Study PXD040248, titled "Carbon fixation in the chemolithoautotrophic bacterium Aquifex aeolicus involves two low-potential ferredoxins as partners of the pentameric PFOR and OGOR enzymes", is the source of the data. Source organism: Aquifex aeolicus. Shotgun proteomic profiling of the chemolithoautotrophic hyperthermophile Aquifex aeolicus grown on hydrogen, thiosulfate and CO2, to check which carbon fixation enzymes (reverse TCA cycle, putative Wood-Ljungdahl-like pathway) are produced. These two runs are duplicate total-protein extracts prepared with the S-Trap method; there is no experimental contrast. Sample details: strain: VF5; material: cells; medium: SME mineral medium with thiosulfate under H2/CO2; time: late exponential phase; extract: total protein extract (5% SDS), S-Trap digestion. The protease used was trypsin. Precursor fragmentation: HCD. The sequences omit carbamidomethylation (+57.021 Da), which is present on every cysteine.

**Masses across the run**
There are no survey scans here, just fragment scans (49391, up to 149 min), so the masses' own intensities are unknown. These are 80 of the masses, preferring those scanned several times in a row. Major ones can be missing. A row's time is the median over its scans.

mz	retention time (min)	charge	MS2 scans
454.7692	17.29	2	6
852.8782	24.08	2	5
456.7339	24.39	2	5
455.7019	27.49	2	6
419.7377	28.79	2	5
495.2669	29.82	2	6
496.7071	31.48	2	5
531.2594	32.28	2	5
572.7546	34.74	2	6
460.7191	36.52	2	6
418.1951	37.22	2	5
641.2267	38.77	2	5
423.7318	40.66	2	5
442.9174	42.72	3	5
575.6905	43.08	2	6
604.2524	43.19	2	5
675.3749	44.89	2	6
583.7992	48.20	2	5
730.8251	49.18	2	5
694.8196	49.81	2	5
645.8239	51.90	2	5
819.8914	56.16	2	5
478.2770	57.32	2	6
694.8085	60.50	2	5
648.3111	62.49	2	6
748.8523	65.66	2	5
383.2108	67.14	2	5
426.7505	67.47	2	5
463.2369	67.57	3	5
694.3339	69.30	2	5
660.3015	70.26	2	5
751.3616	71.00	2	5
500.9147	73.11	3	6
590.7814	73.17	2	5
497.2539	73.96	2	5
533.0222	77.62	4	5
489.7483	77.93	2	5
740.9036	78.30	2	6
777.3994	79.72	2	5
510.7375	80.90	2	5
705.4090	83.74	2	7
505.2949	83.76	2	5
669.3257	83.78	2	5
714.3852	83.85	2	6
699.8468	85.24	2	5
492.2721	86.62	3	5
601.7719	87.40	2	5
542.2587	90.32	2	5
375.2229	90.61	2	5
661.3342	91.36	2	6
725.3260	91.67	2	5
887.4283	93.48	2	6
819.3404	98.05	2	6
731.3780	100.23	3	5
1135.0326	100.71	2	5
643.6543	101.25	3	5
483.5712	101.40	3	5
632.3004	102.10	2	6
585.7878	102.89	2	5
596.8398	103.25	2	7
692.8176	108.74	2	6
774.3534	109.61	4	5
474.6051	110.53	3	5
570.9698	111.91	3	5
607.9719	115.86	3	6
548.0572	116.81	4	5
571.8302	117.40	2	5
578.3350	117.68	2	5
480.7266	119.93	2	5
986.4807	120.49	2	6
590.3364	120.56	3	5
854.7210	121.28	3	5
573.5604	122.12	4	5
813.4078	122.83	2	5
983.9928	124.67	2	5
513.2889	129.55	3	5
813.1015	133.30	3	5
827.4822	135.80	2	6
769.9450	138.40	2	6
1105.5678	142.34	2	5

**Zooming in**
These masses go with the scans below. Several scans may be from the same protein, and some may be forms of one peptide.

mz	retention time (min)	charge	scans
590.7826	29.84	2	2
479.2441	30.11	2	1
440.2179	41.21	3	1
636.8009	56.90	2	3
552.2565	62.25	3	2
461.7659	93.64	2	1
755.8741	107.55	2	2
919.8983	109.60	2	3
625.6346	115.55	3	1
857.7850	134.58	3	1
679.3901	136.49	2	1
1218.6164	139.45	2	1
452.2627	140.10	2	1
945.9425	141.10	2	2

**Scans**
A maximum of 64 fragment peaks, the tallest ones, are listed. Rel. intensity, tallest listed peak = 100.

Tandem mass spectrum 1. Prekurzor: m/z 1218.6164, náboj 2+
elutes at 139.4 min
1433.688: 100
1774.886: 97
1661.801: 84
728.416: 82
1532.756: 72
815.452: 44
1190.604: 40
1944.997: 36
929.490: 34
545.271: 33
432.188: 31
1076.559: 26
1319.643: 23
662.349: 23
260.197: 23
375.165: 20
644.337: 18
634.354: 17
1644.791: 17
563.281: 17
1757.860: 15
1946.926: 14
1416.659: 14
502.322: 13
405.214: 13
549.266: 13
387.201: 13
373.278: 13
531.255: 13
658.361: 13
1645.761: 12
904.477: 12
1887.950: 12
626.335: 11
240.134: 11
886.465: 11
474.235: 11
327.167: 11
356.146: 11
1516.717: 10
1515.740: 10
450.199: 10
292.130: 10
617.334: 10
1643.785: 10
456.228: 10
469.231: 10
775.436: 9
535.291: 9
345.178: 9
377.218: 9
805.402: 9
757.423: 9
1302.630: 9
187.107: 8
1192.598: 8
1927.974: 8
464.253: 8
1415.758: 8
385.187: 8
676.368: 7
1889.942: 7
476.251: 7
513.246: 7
Explained peaks:
| m/z | ion |
|---|---|
| 260.197 | y2+ |
| 373.278 | y3+ |
| 502.322 | y4+ |
| 728.416 | y6+ |
| 815.452 | y7+ |
| 929.490 | y8+ |
| 1076.559 | y9+ |
| 1190.604 | y10+ |
| 1319.643 | y11+ |
| 1433.688 | y12+ |
| 1532.756 | y13+ |
| 1661.801 | y14+ |
| 1774.886 | y15+ |
| 1887.950 | y16+ |
| 1944.997 | y17+ |
| 187.107 | b2+ |
| 345.178 | b4+ |
| 549.266 | b6+ |
| 662.349 | b7+ |
| 775.436 | b8+ |
| 904.477 | b9+ |
| 1302.630 | y11-NH3+ |
| 1416.659 | y12-NH3+ |
| 1515.740 | y13-NH3+ |
| 1643.785 | y14-H2O+ |
| 1757.860 | y15-NH3+ |
| 1927.974 | y17-NH3+ |
| 240.134 | b3-H2O+ |
| 327.167 | b4-H2O+ |
| 474.235 | b5-H2O+ |
| 531.255 | b6-H2O+ |
| 644.337 | b7-H2O+ |
| 757.423 | b8-H2O+ |
| 886.465 | b9-H2O+ |
| 634.354 | a7+ |
| 292.130 | int(SFG) |
| 356.146 | int(PEE) |
| 405.214 | int(SFGI) |
| 469.231 | int(PEEI) |
| 1644.791 | y14-H2O+ isotope |
Plausible peptides:
1) VSASFGILEVNENFNSPEEILK, 99%
Protein: diguanylate cyclase (aq_689, O66912)

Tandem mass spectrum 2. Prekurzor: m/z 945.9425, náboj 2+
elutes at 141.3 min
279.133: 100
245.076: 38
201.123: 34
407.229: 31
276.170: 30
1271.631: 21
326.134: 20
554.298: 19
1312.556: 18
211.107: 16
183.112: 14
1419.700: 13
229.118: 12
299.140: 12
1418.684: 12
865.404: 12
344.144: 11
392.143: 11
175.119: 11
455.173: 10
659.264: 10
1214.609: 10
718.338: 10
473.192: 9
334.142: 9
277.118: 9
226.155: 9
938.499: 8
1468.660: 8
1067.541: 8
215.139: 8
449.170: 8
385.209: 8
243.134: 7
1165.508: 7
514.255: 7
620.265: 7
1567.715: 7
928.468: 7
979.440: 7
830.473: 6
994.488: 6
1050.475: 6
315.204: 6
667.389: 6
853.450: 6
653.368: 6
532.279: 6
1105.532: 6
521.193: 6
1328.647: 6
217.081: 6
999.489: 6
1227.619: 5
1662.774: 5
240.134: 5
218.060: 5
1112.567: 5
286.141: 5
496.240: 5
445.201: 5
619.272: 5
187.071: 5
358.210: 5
Explained peaks: none made
Plausible peptides: unidentified

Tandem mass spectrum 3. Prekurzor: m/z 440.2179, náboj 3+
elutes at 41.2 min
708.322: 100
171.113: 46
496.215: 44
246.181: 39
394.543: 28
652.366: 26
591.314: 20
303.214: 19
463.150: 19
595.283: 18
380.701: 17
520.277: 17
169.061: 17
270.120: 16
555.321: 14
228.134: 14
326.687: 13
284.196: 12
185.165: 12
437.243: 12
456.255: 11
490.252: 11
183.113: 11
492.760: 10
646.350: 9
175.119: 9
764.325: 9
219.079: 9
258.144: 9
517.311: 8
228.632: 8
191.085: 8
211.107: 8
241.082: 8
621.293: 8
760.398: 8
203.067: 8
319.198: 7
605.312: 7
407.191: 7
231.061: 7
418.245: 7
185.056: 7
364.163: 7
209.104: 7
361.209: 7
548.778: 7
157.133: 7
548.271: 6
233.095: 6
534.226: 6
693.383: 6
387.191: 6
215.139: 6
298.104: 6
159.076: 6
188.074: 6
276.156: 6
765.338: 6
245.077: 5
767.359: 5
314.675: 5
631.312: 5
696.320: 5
Explained peaks:
| m/z | ion |
|---|---|
| 175.119 | y1+ |
| 303.214 | y2+ |
| 418.245 | y3+ |
| 517.311 | y4+ |
| 646.350 | y5+ |
| 760.398 | y6+ |
| 380.701 | y6++ |
| 437.243 | y7++ |
| 314.675 | y5-H2O++ |
| 492.760 | y8-H2O++ |
| 169.061 | b2-H2O+ |
| 298.104 | b3-H2O+ |
| 159.076 | a2+ |
Plausible peptides:
1) EGEELNEVDKR with an M+1 precursor, 90%
Protein: diguanylate cyclase (aq_689, O66912)

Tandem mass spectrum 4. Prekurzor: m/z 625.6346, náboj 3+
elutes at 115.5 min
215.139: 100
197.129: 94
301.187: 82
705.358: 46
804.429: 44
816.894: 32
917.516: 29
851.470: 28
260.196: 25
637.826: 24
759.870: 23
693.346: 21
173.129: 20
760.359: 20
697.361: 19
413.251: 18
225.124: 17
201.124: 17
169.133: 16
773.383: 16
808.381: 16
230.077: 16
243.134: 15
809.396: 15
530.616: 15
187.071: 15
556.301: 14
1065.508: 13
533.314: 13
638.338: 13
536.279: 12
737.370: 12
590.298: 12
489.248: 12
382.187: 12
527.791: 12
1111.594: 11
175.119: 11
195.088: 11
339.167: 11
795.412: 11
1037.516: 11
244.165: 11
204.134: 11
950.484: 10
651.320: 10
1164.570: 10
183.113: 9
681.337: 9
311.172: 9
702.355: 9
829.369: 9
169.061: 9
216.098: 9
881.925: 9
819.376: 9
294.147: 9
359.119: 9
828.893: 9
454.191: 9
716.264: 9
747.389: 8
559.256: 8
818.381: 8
Explained peaks:
| m/z | ion |
|---|---|
| 260.196 | y2+ |
| 533.314 | y4+ |
| 705.358 | y6+ |
| 804.429 | y7+ |
| 917.516 | y8+ |
| 527.791 | y9++ |
| 1111.594 | y10+ |
| 556.301 | y10++ |
| 637.826 | y11++ |
| 702.355 | y12++ |
| 759.870 | y13++ |
| 816.894 | y14++ |
| 243.134 | b2+ |
| 693.346 | y12-H2O++ |
| 808.381 | y14-NH3++ |
| 225.124 | b2-H2O+ |
| 339.167 | b3-H2O+ |
| 454.191 | b4-H2O+ |
| 215.139 | a2+ |
| 195.088 | int(GH) |
| 230.077 | int(ND) |
| 359.119 | int(NDE) |
Plausible peptides:
1) EINDEYGHLVGDCILK, 99%
Protein: diguanylate cyclase (aq_689, O66912)

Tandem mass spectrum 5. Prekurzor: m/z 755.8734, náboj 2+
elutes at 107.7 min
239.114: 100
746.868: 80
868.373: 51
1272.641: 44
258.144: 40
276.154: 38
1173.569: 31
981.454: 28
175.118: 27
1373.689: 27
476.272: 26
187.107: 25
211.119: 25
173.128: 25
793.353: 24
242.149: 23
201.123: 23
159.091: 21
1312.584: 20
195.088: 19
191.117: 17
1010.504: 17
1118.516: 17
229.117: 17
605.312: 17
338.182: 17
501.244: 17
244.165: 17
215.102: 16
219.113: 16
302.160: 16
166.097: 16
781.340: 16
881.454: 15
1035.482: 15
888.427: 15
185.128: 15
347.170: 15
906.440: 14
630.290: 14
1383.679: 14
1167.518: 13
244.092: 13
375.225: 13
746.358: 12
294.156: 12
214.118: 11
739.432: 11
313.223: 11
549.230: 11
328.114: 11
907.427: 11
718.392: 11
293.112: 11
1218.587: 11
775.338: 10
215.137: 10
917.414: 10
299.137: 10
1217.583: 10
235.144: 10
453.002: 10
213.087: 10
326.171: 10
Explained peaks:
| m/z | ion |
|---|---|
| 276.154 | y2+ |
| 375.225 | y3+ |
| 476.272 | y4+ |
| 605.312 | y5+ |
| 718.392 | y6+ |
| 881.454 | y7+ |
| 1010.504 | y8+ |
| 1173.569 | y9+ |
| 1272.641 | y10+ |
| 1373.689 | y11+ |
| 239.114 | b2+ |
| 338.182 | b3+ |
| 501.244 | b4+ |
| 630.290 | b5+ |
| 793.353 | b6+ |
| 906.440 | b7+ |
| 1035.482 | b8+ |
| 258.144 | y2-H2O+ |
| 775.338 | b6-H2O+ |
| 888.427 | b7-H2O+ |
| 1118.516 | b9-H2O+ |
| 1217.583 | b10-H2O+ |
| 211.119 | a2+ |
| 746.868 | precursor-H2O++ |
| 173.128 | int(TV-CO) |
| 201.123 | int(TV) |
| 229.117 | int(VE) |
| 293.112 | int(YE) |
| 1218.587 | b10-H2O+ isotope |
Plausible peptides:
1) HTVYEYLETVEK, 99%
Protein: diguanylate cyclase (aq_689, O66912)

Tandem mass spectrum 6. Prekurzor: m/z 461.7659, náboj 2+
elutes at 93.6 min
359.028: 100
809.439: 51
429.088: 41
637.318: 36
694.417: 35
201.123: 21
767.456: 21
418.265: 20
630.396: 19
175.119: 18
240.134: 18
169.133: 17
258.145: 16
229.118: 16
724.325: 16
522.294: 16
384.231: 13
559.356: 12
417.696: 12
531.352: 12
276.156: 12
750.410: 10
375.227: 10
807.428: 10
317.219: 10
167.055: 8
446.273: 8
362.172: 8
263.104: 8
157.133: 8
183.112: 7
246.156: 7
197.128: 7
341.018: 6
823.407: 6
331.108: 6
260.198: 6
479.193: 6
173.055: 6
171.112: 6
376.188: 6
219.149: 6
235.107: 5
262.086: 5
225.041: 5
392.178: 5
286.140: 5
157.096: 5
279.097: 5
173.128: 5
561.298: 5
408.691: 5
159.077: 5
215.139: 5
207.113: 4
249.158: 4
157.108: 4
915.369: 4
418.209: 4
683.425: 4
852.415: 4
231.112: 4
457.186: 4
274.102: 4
Explained peaks:
| m/z | ion |
|---|---|
| 260.198 | y2+ |
| 317.219 | y3+ |
| 418.265 | y4+ |
| 531.352 | y5+ |
| 694.417 | y6+ |
| 809.439 | y7+ |
| 229.118 | b2+ |
| 392.178 | b3+ |
| 201.123 | a2+ |
Plausible peptides:
1) IDYLTGLK, 99%
Protein: diguanylate cyclase (aq_689, O66912)

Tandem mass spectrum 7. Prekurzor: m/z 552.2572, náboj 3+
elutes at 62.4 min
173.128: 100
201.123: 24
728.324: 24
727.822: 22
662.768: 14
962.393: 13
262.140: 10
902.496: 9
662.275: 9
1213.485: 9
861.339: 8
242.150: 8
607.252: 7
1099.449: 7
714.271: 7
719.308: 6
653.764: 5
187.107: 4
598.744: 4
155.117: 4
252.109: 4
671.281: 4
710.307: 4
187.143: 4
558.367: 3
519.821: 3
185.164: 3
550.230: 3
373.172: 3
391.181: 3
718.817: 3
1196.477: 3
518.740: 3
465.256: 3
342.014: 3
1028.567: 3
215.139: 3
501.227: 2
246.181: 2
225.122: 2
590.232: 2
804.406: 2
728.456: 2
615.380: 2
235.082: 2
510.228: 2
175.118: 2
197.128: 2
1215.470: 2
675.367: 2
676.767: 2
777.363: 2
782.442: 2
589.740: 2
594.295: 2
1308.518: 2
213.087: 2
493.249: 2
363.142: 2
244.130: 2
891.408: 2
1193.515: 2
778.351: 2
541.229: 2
Explained peaks:
| m/z | ion |
|---|---|
| 262.140 | y2+ |
| 391.181 | y3+ |
| 714.271 | y5+ |
| 861.339 | y6+ |
| 962.393 | y7+ |
| 1099.449 | y8+ |
| 550.230 | y8++ |
| 1213.485 | y9+ |
| 607.252 | y9++ |
| 671.281 | y10++ |
| 727.822 | y11++ |
| 777.363 | y12++ |
| 201.123 | b2+ |
| 244.130 | y2-H2O+ |
| 373.172 | y3-H2O+ |
| 541.229 | y8-H2O++ |
| 1196.477 | y9-NH3+ |
| 598.744 | y9-NH3++ |
| 662.275 | y10-H2O++ |
| 662.768 | y10-NH3++ |
| 718.817 | y11-H2O++ |
| 719.308 | y11-NH3++ |
| 173.128 | a2+ |
| 242.150 | int(IQ) |
| 252.109 | int(NH) |
| 493.249 | int(IQNH) |
| 728.324 | y11++ isotope |
Plausible peptides:
1) TVIQNHTFYCEDK, 99%
Protein: diguanylate cyclase (aq_689, O66912)

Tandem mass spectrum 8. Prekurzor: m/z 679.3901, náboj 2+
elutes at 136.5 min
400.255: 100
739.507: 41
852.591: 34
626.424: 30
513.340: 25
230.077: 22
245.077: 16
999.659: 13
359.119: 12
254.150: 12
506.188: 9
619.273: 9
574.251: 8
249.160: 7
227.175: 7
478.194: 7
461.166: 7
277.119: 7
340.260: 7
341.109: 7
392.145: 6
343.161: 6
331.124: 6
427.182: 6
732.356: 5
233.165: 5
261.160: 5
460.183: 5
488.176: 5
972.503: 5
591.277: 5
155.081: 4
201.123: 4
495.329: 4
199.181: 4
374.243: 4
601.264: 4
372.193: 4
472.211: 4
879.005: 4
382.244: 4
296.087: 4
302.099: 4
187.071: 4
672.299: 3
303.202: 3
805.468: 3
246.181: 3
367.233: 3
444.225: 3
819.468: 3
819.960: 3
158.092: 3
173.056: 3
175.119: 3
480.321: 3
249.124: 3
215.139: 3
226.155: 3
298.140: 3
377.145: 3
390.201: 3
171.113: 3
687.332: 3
Explained peaks:
| m/z | ion |
|---|---|
| 246.181 | y2+ |
| 303.202 | y3+ |
| 400.255 | y4+ |
| 513.340 | y5+ |
| 626.424 | y6+ |
| 739.507 | y7+ |
| 852.591 | y8+ |
| 999.659 | y9+ |
| 230.077 | b3+ |
| 359.119 | b4+ |
| 506.188 | b5+ |
| 619.273 | b6+ |
| 732.356 | b7+ |
| 382.244 | y4-H2O+ |
| 341.109 | b4-H2O+ |
| 488.176 | b5-H2O+ |
| 601.264 | b6-H2O+ |
| 331.124 | a4+ |
| 478.194 | a5+ |
| 591.277 | a6+ |
| 155.081 | int(PG) |
| 173.056 | int(GD) |
| 199.181 | int(LI-CO) |
| 227.175 | int(LI) |
| 233.165 | int(FL-CO) |
| 245.077 | int(DE) |
| 249.124 | int(EF-CO) |
| 254.150 | int(PGV) |
| 261.160 | int(FL) |
| 277.119 | int(EF) |
| 302.099 | int(GDE) |
| 340.260 | int(LII) |
| 367.233 | int(LPGV) |
| 372.193 | int(EFL-H2O) |
| 374.243 | int(FLI) |
| 390.201 | int(EFL) |
| 392.145 | int(DEF) |
Plausible peptides:
1) GGDEFLIILPGVK, 99%
Protein: diguanylate cyclase (aq_689, O66912)

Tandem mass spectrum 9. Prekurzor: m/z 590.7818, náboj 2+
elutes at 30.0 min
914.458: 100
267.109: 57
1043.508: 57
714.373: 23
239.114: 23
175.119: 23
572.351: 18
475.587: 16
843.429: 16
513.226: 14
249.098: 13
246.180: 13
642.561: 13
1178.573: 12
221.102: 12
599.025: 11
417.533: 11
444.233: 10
Explained peaks: none made
Plausible peptides: none found

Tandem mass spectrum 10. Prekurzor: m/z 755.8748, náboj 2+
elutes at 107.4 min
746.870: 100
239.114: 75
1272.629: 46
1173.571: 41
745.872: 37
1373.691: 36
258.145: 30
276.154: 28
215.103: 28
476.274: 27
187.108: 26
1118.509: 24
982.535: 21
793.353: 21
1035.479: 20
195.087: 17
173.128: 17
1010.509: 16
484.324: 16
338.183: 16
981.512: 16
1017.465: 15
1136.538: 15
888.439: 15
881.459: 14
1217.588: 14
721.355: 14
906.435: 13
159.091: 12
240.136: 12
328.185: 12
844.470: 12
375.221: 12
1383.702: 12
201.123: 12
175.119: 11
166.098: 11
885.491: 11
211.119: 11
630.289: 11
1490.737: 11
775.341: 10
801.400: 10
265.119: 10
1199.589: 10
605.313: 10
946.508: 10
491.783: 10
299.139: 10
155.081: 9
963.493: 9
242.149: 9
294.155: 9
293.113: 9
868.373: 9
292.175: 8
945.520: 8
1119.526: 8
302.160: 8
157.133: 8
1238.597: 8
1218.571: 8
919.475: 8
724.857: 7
Same precursor as scan 5 and at about the same time. The peaks in common include scan 5's y3+, y4+, y5+, y7+, y8+, y9+, y10+ and y11+.
Explained peaks:
| m/z | ion |
|---|---|
| 276.154 | y2+ |
| 375.221 | y3+ |
| 476.274 | y4+ |
| 605.313 | y5+ |
| 881.459 | y7+ |
| 1010.509 | y8+ |
| 1173.571 | y9+ |
| 1272.629 | y10+ |
| 1373.691 | y11+ |
| 239.114 | b2+ |
| 338.183 | b3+ |
| 630.289 | b5+ |
| 793.353 | b6+ |
| 906.435 | b7+ |
| 1035.479 | b8+ |
| 1136.538 | b9+ |
| 258.145 | y2-H2O+ |
| 775.341 | b6-H2O+ |
| 888.439 | b7-H2O+ |
| 1017.465 | b8-H2O+ |
| 1118.509 | b9-H2O+ |
| 1217.588 | b10-H2O+ |
| 211.119 | a2+ |
| 746.870 | precursor-H2O++ |
| 173.128 | int(TV-CO) |
| 201.123 | int(TV) |
| 265.119 | int(YE-CO) |
| 293.113 | int(YE) |
Plausible peptides:
1) HTVYEYLETVEK, 99%
Protein: diguanylate cyclase (aq_689, O66912)

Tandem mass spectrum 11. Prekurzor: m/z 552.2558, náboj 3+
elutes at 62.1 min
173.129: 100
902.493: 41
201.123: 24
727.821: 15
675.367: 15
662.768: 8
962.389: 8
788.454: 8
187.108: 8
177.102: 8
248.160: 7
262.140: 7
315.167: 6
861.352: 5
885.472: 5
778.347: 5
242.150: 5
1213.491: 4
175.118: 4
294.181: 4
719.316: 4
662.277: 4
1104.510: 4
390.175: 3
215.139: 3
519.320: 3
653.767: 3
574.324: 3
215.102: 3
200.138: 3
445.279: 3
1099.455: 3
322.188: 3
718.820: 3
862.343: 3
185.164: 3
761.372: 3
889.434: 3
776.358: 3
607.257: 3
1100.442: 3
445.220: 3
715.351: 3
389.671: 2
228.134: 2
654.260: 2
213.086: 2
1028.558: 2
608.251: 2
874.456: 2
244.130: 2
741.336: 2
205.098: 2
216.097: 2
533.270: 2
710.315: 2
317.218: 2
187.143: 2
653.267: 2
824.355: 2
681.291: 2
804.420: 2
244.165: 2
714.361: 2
Same precursor as scan 7 and at about the same time. Recurring here: that scan's b2+, y2+, y6+, y7+, y8+, y9+, y9++ and y11++.
Explained peaks:
| m/z | ion |
|---|---|
| 262.140 | y2+ |
| 861.352 | y6+ |
| 962.389 | y7+ |
| 1099.455 | y8+ |
| 1213.491 | y9+ |
| 607.257 | y9++ |
| 727.821 | y11++ |
| 201.123 | b2+ |
| 244.130 | y2-H2O+ |
| 662.277 | y10-H2O++ |
| 662.768 | y10-NH3++ |
| 718.820 | y11-H2O++ |
| 719.316 | y11-NH3++ |
| 675.367 | b6-H2O+ |
| 173.129 | a2+ |
| 242.150 | int(IQ) |
Plausible peptides:
1) TVIQNHTFYCEDK, 99%
Protein: diguanylate cyclase (aq_689, O66912)
Probably co-isolated: TVNLTEQGIK (2+, m/z 551.81): b3+ 315.167, y3+ 317.218, y4+ 445.279, y7+ 788.454, y8+ 902.493

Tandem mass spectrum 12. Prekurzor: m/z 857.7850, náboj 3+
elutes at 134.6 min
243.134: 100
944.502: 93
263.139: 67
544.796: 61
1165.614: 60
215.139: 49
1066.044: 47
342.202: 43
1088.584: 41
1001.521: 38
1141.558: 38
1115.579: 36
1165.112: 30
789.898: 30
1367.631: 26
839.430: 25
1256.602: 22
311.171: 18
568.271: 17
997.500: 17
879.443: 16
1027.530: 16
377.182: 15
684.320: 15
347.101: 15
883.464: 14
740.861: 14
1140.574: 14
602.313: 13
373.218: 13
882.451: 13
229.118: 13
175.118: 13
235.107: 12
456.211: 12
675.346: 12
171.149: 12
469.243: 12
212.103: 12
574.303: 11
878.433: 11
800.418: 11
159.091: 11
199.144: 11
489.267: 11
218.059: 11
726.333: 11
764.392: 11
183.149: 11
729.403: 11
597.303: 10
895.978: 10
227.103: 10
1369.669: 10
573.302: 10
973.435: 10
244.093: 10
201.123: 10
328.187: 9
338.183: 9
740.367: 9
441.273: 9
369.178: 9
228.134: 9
Explained peaks:
| m/z | ion |
|---|---|
| 175.118 | y1+ |
| 373.218 | y3+ |
| 1088.584 | y9+ |
| 544.796 | y9++ |
| 602.313 | y10++ |
| 740.367 | y12++ |
| 789.898 | y13++ |
| 839.430 | y14++ |
| 895.978 | y15++ |
| 944.502 | y16++ |
| 1001.521 | y17++ |
| 1066.044 | y18++ |
| 1115.579 | y19++ |
| 1165.112 | y20++ |
| 243.134 | b2+ |
| 342.202 | b3+ |
| 441.273 | b4+ |
| 215.139 | a2+ |
| 171.149 | int(VV-CO) |
| 199.144 | int(VV) |
| 201.123 | int(EV-CO) |
| 212.103 | int(NP) |
| 227.103 | int(PE) |
| 229.118 | int(EV) |
| 244.093 | int(EN) |
| 328.187 | int(EVV) |
| 1165.614 | y20++ isotope |
Plausible peptides:
1) IEVVENPIVVFEN(+0.98)GIYRPEPTR, 99%
Protein: DUF501 domain-containing protein (aq_1574, O67516)

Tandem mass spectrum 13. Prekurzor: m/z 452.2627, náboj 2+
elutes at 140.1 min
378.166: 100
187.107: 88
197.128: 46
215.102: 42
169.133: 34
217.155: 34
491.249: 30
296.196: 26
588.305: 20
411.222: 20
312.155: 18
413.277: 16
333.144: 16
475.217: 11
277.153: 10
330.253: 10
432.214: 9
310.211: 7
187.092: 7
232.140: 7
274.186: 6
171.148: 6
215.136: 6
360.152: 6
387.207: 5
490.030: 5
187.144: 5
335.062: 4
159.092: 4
Explained peaks: none made
Plausible peptides: unknown

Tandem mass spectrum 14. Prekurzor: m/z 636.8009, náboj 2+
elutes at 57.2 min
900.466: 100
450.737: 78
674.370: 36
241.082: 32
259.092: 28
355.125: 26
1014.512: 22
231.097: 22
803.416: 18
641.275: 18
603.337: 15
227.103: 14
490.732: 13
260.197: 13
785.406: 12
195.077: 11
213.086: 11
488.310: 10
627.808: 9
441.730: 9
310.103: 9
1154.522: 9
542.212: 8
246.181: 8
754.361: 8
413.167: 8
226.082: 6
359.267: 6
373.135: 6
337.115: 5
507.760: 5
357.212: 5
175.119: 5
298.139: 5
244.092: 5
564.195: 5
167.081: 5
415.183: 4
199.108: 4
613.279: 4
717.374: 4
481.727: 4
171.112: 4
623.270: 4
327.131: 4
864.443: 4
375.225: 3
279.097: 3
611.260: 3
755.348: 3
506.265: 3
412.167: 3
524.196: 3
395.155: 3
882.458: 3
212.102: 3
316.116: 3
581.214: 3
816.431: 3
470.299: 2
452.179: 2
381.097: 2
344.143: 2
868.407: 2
Explained peaks:
| m/z | ion |
|---|---|
| 260.197 | y2+ |
| 359.267 | y3+ |
| 488.310 | y4+ |
| 603.337 | y5+ |
| 674.370 | y6+ |
| 803.416 | y7+ |
| 900.466 | y8+ |
| 450.737 | y8++ |
| 1014.512 | y9+ |
| 507.760 | y9++ |
| 259.092 | b2+ |
| 373.135 | b3+ |
| 470.299 | y4-H2O+ |
| 785.406 | y7-H2O+ |
| 882.458 | y8-H2O+ |
| 441.730 | y8-H2O++ |
| 241.082 | b2-H2O+ |
| 355.125 | b3-H2O+ |
| 452.179 | b4-H2O+ |
| 581.214 | b5-H2O+ |
| 231.097 | a2+ |
| 199.108 | int(PE-CO) |
| 212.102 | int(NP) |
| 226.082 | int(EN-H2O) |
| 227.103 | int(PE) |
| 244.092 | int(EN) |
| 298.139 | int(PEA) |
| 316.116 | int(EAD) |
| 344.143 | int(DEV) |
| 413.167 | int(PEAD) |
| 415.183 | int(ADEV) |
| 542.212 | int(PEADE) |
| 641.275 | int(PEADEV) |
Plausible peptides:
1) EENPEADEVIK, 99%
Protein: Uncharacterized protein aq_2063 (aq_2063, O67844)

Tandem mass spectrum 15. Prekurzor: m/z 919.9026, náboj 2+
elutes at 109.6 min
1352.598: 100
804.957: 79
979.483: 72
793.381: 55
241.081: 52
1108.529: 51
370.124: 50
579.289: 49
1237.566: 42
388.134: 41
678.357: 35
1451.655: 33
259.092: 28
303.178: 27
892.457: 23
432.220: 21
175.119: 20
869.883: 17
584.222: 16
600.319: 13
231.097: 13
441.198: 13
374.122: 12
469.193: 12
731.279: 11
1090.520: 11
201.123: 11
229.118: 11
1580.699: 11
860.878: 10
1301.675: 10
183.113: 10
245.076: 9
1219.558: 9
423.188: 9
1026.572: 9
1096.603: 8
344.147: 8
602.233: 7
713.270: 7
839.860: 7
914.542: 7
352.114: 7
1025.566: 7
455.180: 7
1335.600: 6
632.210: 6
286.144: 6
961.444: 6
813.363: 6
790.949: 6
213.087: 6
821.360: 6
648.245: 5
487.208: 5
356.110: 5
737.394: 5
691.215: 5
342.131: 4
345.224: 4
Explained peaks:
| m/z | ion |
|---|---|
| 175.119 | y1+ |
| 303.178 | y2+ |
| 432.220 | y3+ |
| 579.289 | y4+ |
| 678.357 | y5+ |
| 793.381 | y6+ |
| 892.457 | y7+ |
| 979.483 | y8+ |
| 1108.529 | y9+ |
| 1237.566 | y10+ |
| 1352.598 | y11+ |
| 1451.655 | y12+ |
| 1580.699 | y13+ |
| 259.092 | b2+ |
| 388.134 | b3+ |
| 487.208 | b4+ |
| 602.233 | b5+ |
| 731.279 | b6+ |
| 1090.520 | y9-H2O+ |
| 1219.558 | y10-H2O+ |
| 241.081 | b2-H2O+ |
| 370.124 | b3-H2O+ |
| 469.193 | b4-H2O+ |
| 584.222 | b5-H2O+ |
| 713.270 | b6-H2O+ |
| 231.097 | a2+ |
| 201.123 | int(EV-CO) |
| 229.118 | int(EV) |
| 245.076 | int(DE) |
| 344.147 | int(EVD) |
| 356.110 | int(DEE-H2O) |
| 374.122 | int(DEE) |
Plausible peptides:
1) EEEVDEESVDVFEQR, 99%
Protein: Uncharacterized protein aq_2063 (aq_2063, O67844)

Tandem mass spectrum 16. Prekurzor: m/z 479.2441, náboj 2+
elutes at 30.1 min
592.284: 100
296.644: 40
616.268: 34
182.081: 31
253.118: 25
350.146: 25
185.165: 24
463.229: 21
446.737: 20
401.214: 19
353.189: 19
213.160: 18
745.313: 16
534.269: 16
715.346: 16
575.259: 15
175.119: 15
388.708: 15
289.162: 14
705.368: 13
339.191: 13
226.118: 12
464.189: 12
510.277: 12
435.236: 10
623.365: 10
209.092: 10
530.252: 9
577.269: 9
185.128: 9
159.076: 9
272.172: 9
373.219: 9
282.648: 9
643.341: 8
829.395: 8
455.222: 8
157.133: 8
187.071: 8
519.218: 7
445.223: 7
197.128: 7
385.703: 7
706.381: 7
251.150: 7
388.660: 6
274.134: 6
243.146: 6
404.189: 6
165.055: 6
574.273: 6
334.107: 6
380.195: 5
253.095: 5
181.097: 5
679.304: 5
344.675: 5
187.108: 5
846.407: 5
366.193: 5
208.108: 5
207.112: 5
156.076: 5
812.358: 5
Explained peaks:
| m/z | ion |
|---|---|
| 182.081 | y1+ |
| 253.118 | y2+ |
| 715.346 | y6+ |
| 829.395 | y7+ |
| 243.146 | b2+ |
| 455.222 | b4+ |
| 592.284 | b5+ |
| 296.644 | b5++ |
| 705.368 | b6+ |
| 353.189 | b6++ |
| 388.708 | b7++ |
| 812.358 | y7-NH3+ |
| 226.118 | b2-NH3+ |
| 574.273 | b5-H2O+ |
| 575.259 | b5-NH3+ |
| 344.675 | b6-NH3++ |
| 380.195 | b7-NH3++ |
| 157.133 | int(IA-CO) |
| 185.128 | int(IA) |
| 251.150 | int(HI) |
| 253.095 | int(DH) |
| 350.146 | int(PDH) |
| 463.229 | int(PDHI) |
| 464.189 | int(NPDH) |
| 534.269 | int(PDHIA) |
Plausible peptides:
1) KNPDHIAY, 99%
Protein: diguanylate cyclase (aq_689, O66912)
Probably co-isolated: VLEPDDNR (2+, m/z 479.24): y1+ 175.119, b2+ 213.160, y2+ 289.162, y3+ 404.189, y4+ 519.218, y5+ 616.268, y6+ 745.313

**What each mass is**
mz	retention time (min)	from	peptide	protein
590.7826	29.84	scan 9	unassigned	-
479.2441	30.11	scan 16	KNPDHIAY	diguanylate cyclase (O66912)
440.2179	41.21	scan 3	EGEELNEVDKR with an M+1 precursor	diguanylate cyclase (O66912)
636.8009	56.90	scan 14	EENPEADEVIK	aq_2063
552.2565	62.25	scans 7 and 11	TVIQNHTFYCEDK	diguanylate cyclase (O66912)
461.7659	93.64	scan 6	IDYLTGLK	diguanylate cyclase (O66912)
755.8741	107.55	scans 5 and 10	HTVYEYLETVEK	diguanylate cyclase (O66912)
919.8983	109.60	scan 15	EEEVDEESVDVFEQR	aq_2063
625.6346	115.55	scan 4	EINDEYGHLVGDCILK	diguanylate cyclase (O66912)
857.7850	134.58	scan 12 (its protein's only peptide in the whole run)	IEVVENPIVVFEN(+0.98)GIYRPEPTR	DUF501 domain-containing protein (O67516) (rests on one peptide)
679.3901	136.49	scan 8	GGDEFLIILPGVK	diguanylate cyclase (O66912)
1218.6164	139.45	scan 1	VSASFGILEVNENFNSPEEILK	diguanylate cyclase (O66912)
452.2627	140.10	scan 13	unassigned	-
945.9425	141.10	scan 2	unassigned	-

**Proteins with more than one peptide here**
- Scans 1, 3, 4, 5, 6, 7, 8, 10, 11 and 16: 8 peptides of diguanylate cyclase (aq_689, O66912). These scans cover residues 13-23, 100-111, 179-186, 221-236, 256-268, 281-293, 297-318 and 329-336 of its 336 residues.
- Scans 14 and 15: 2 peptides of Uncharacterized protein aq_2063 (aq_2063, O67844). These scans cover residues 38-52 and 99-109 of its 119 residues.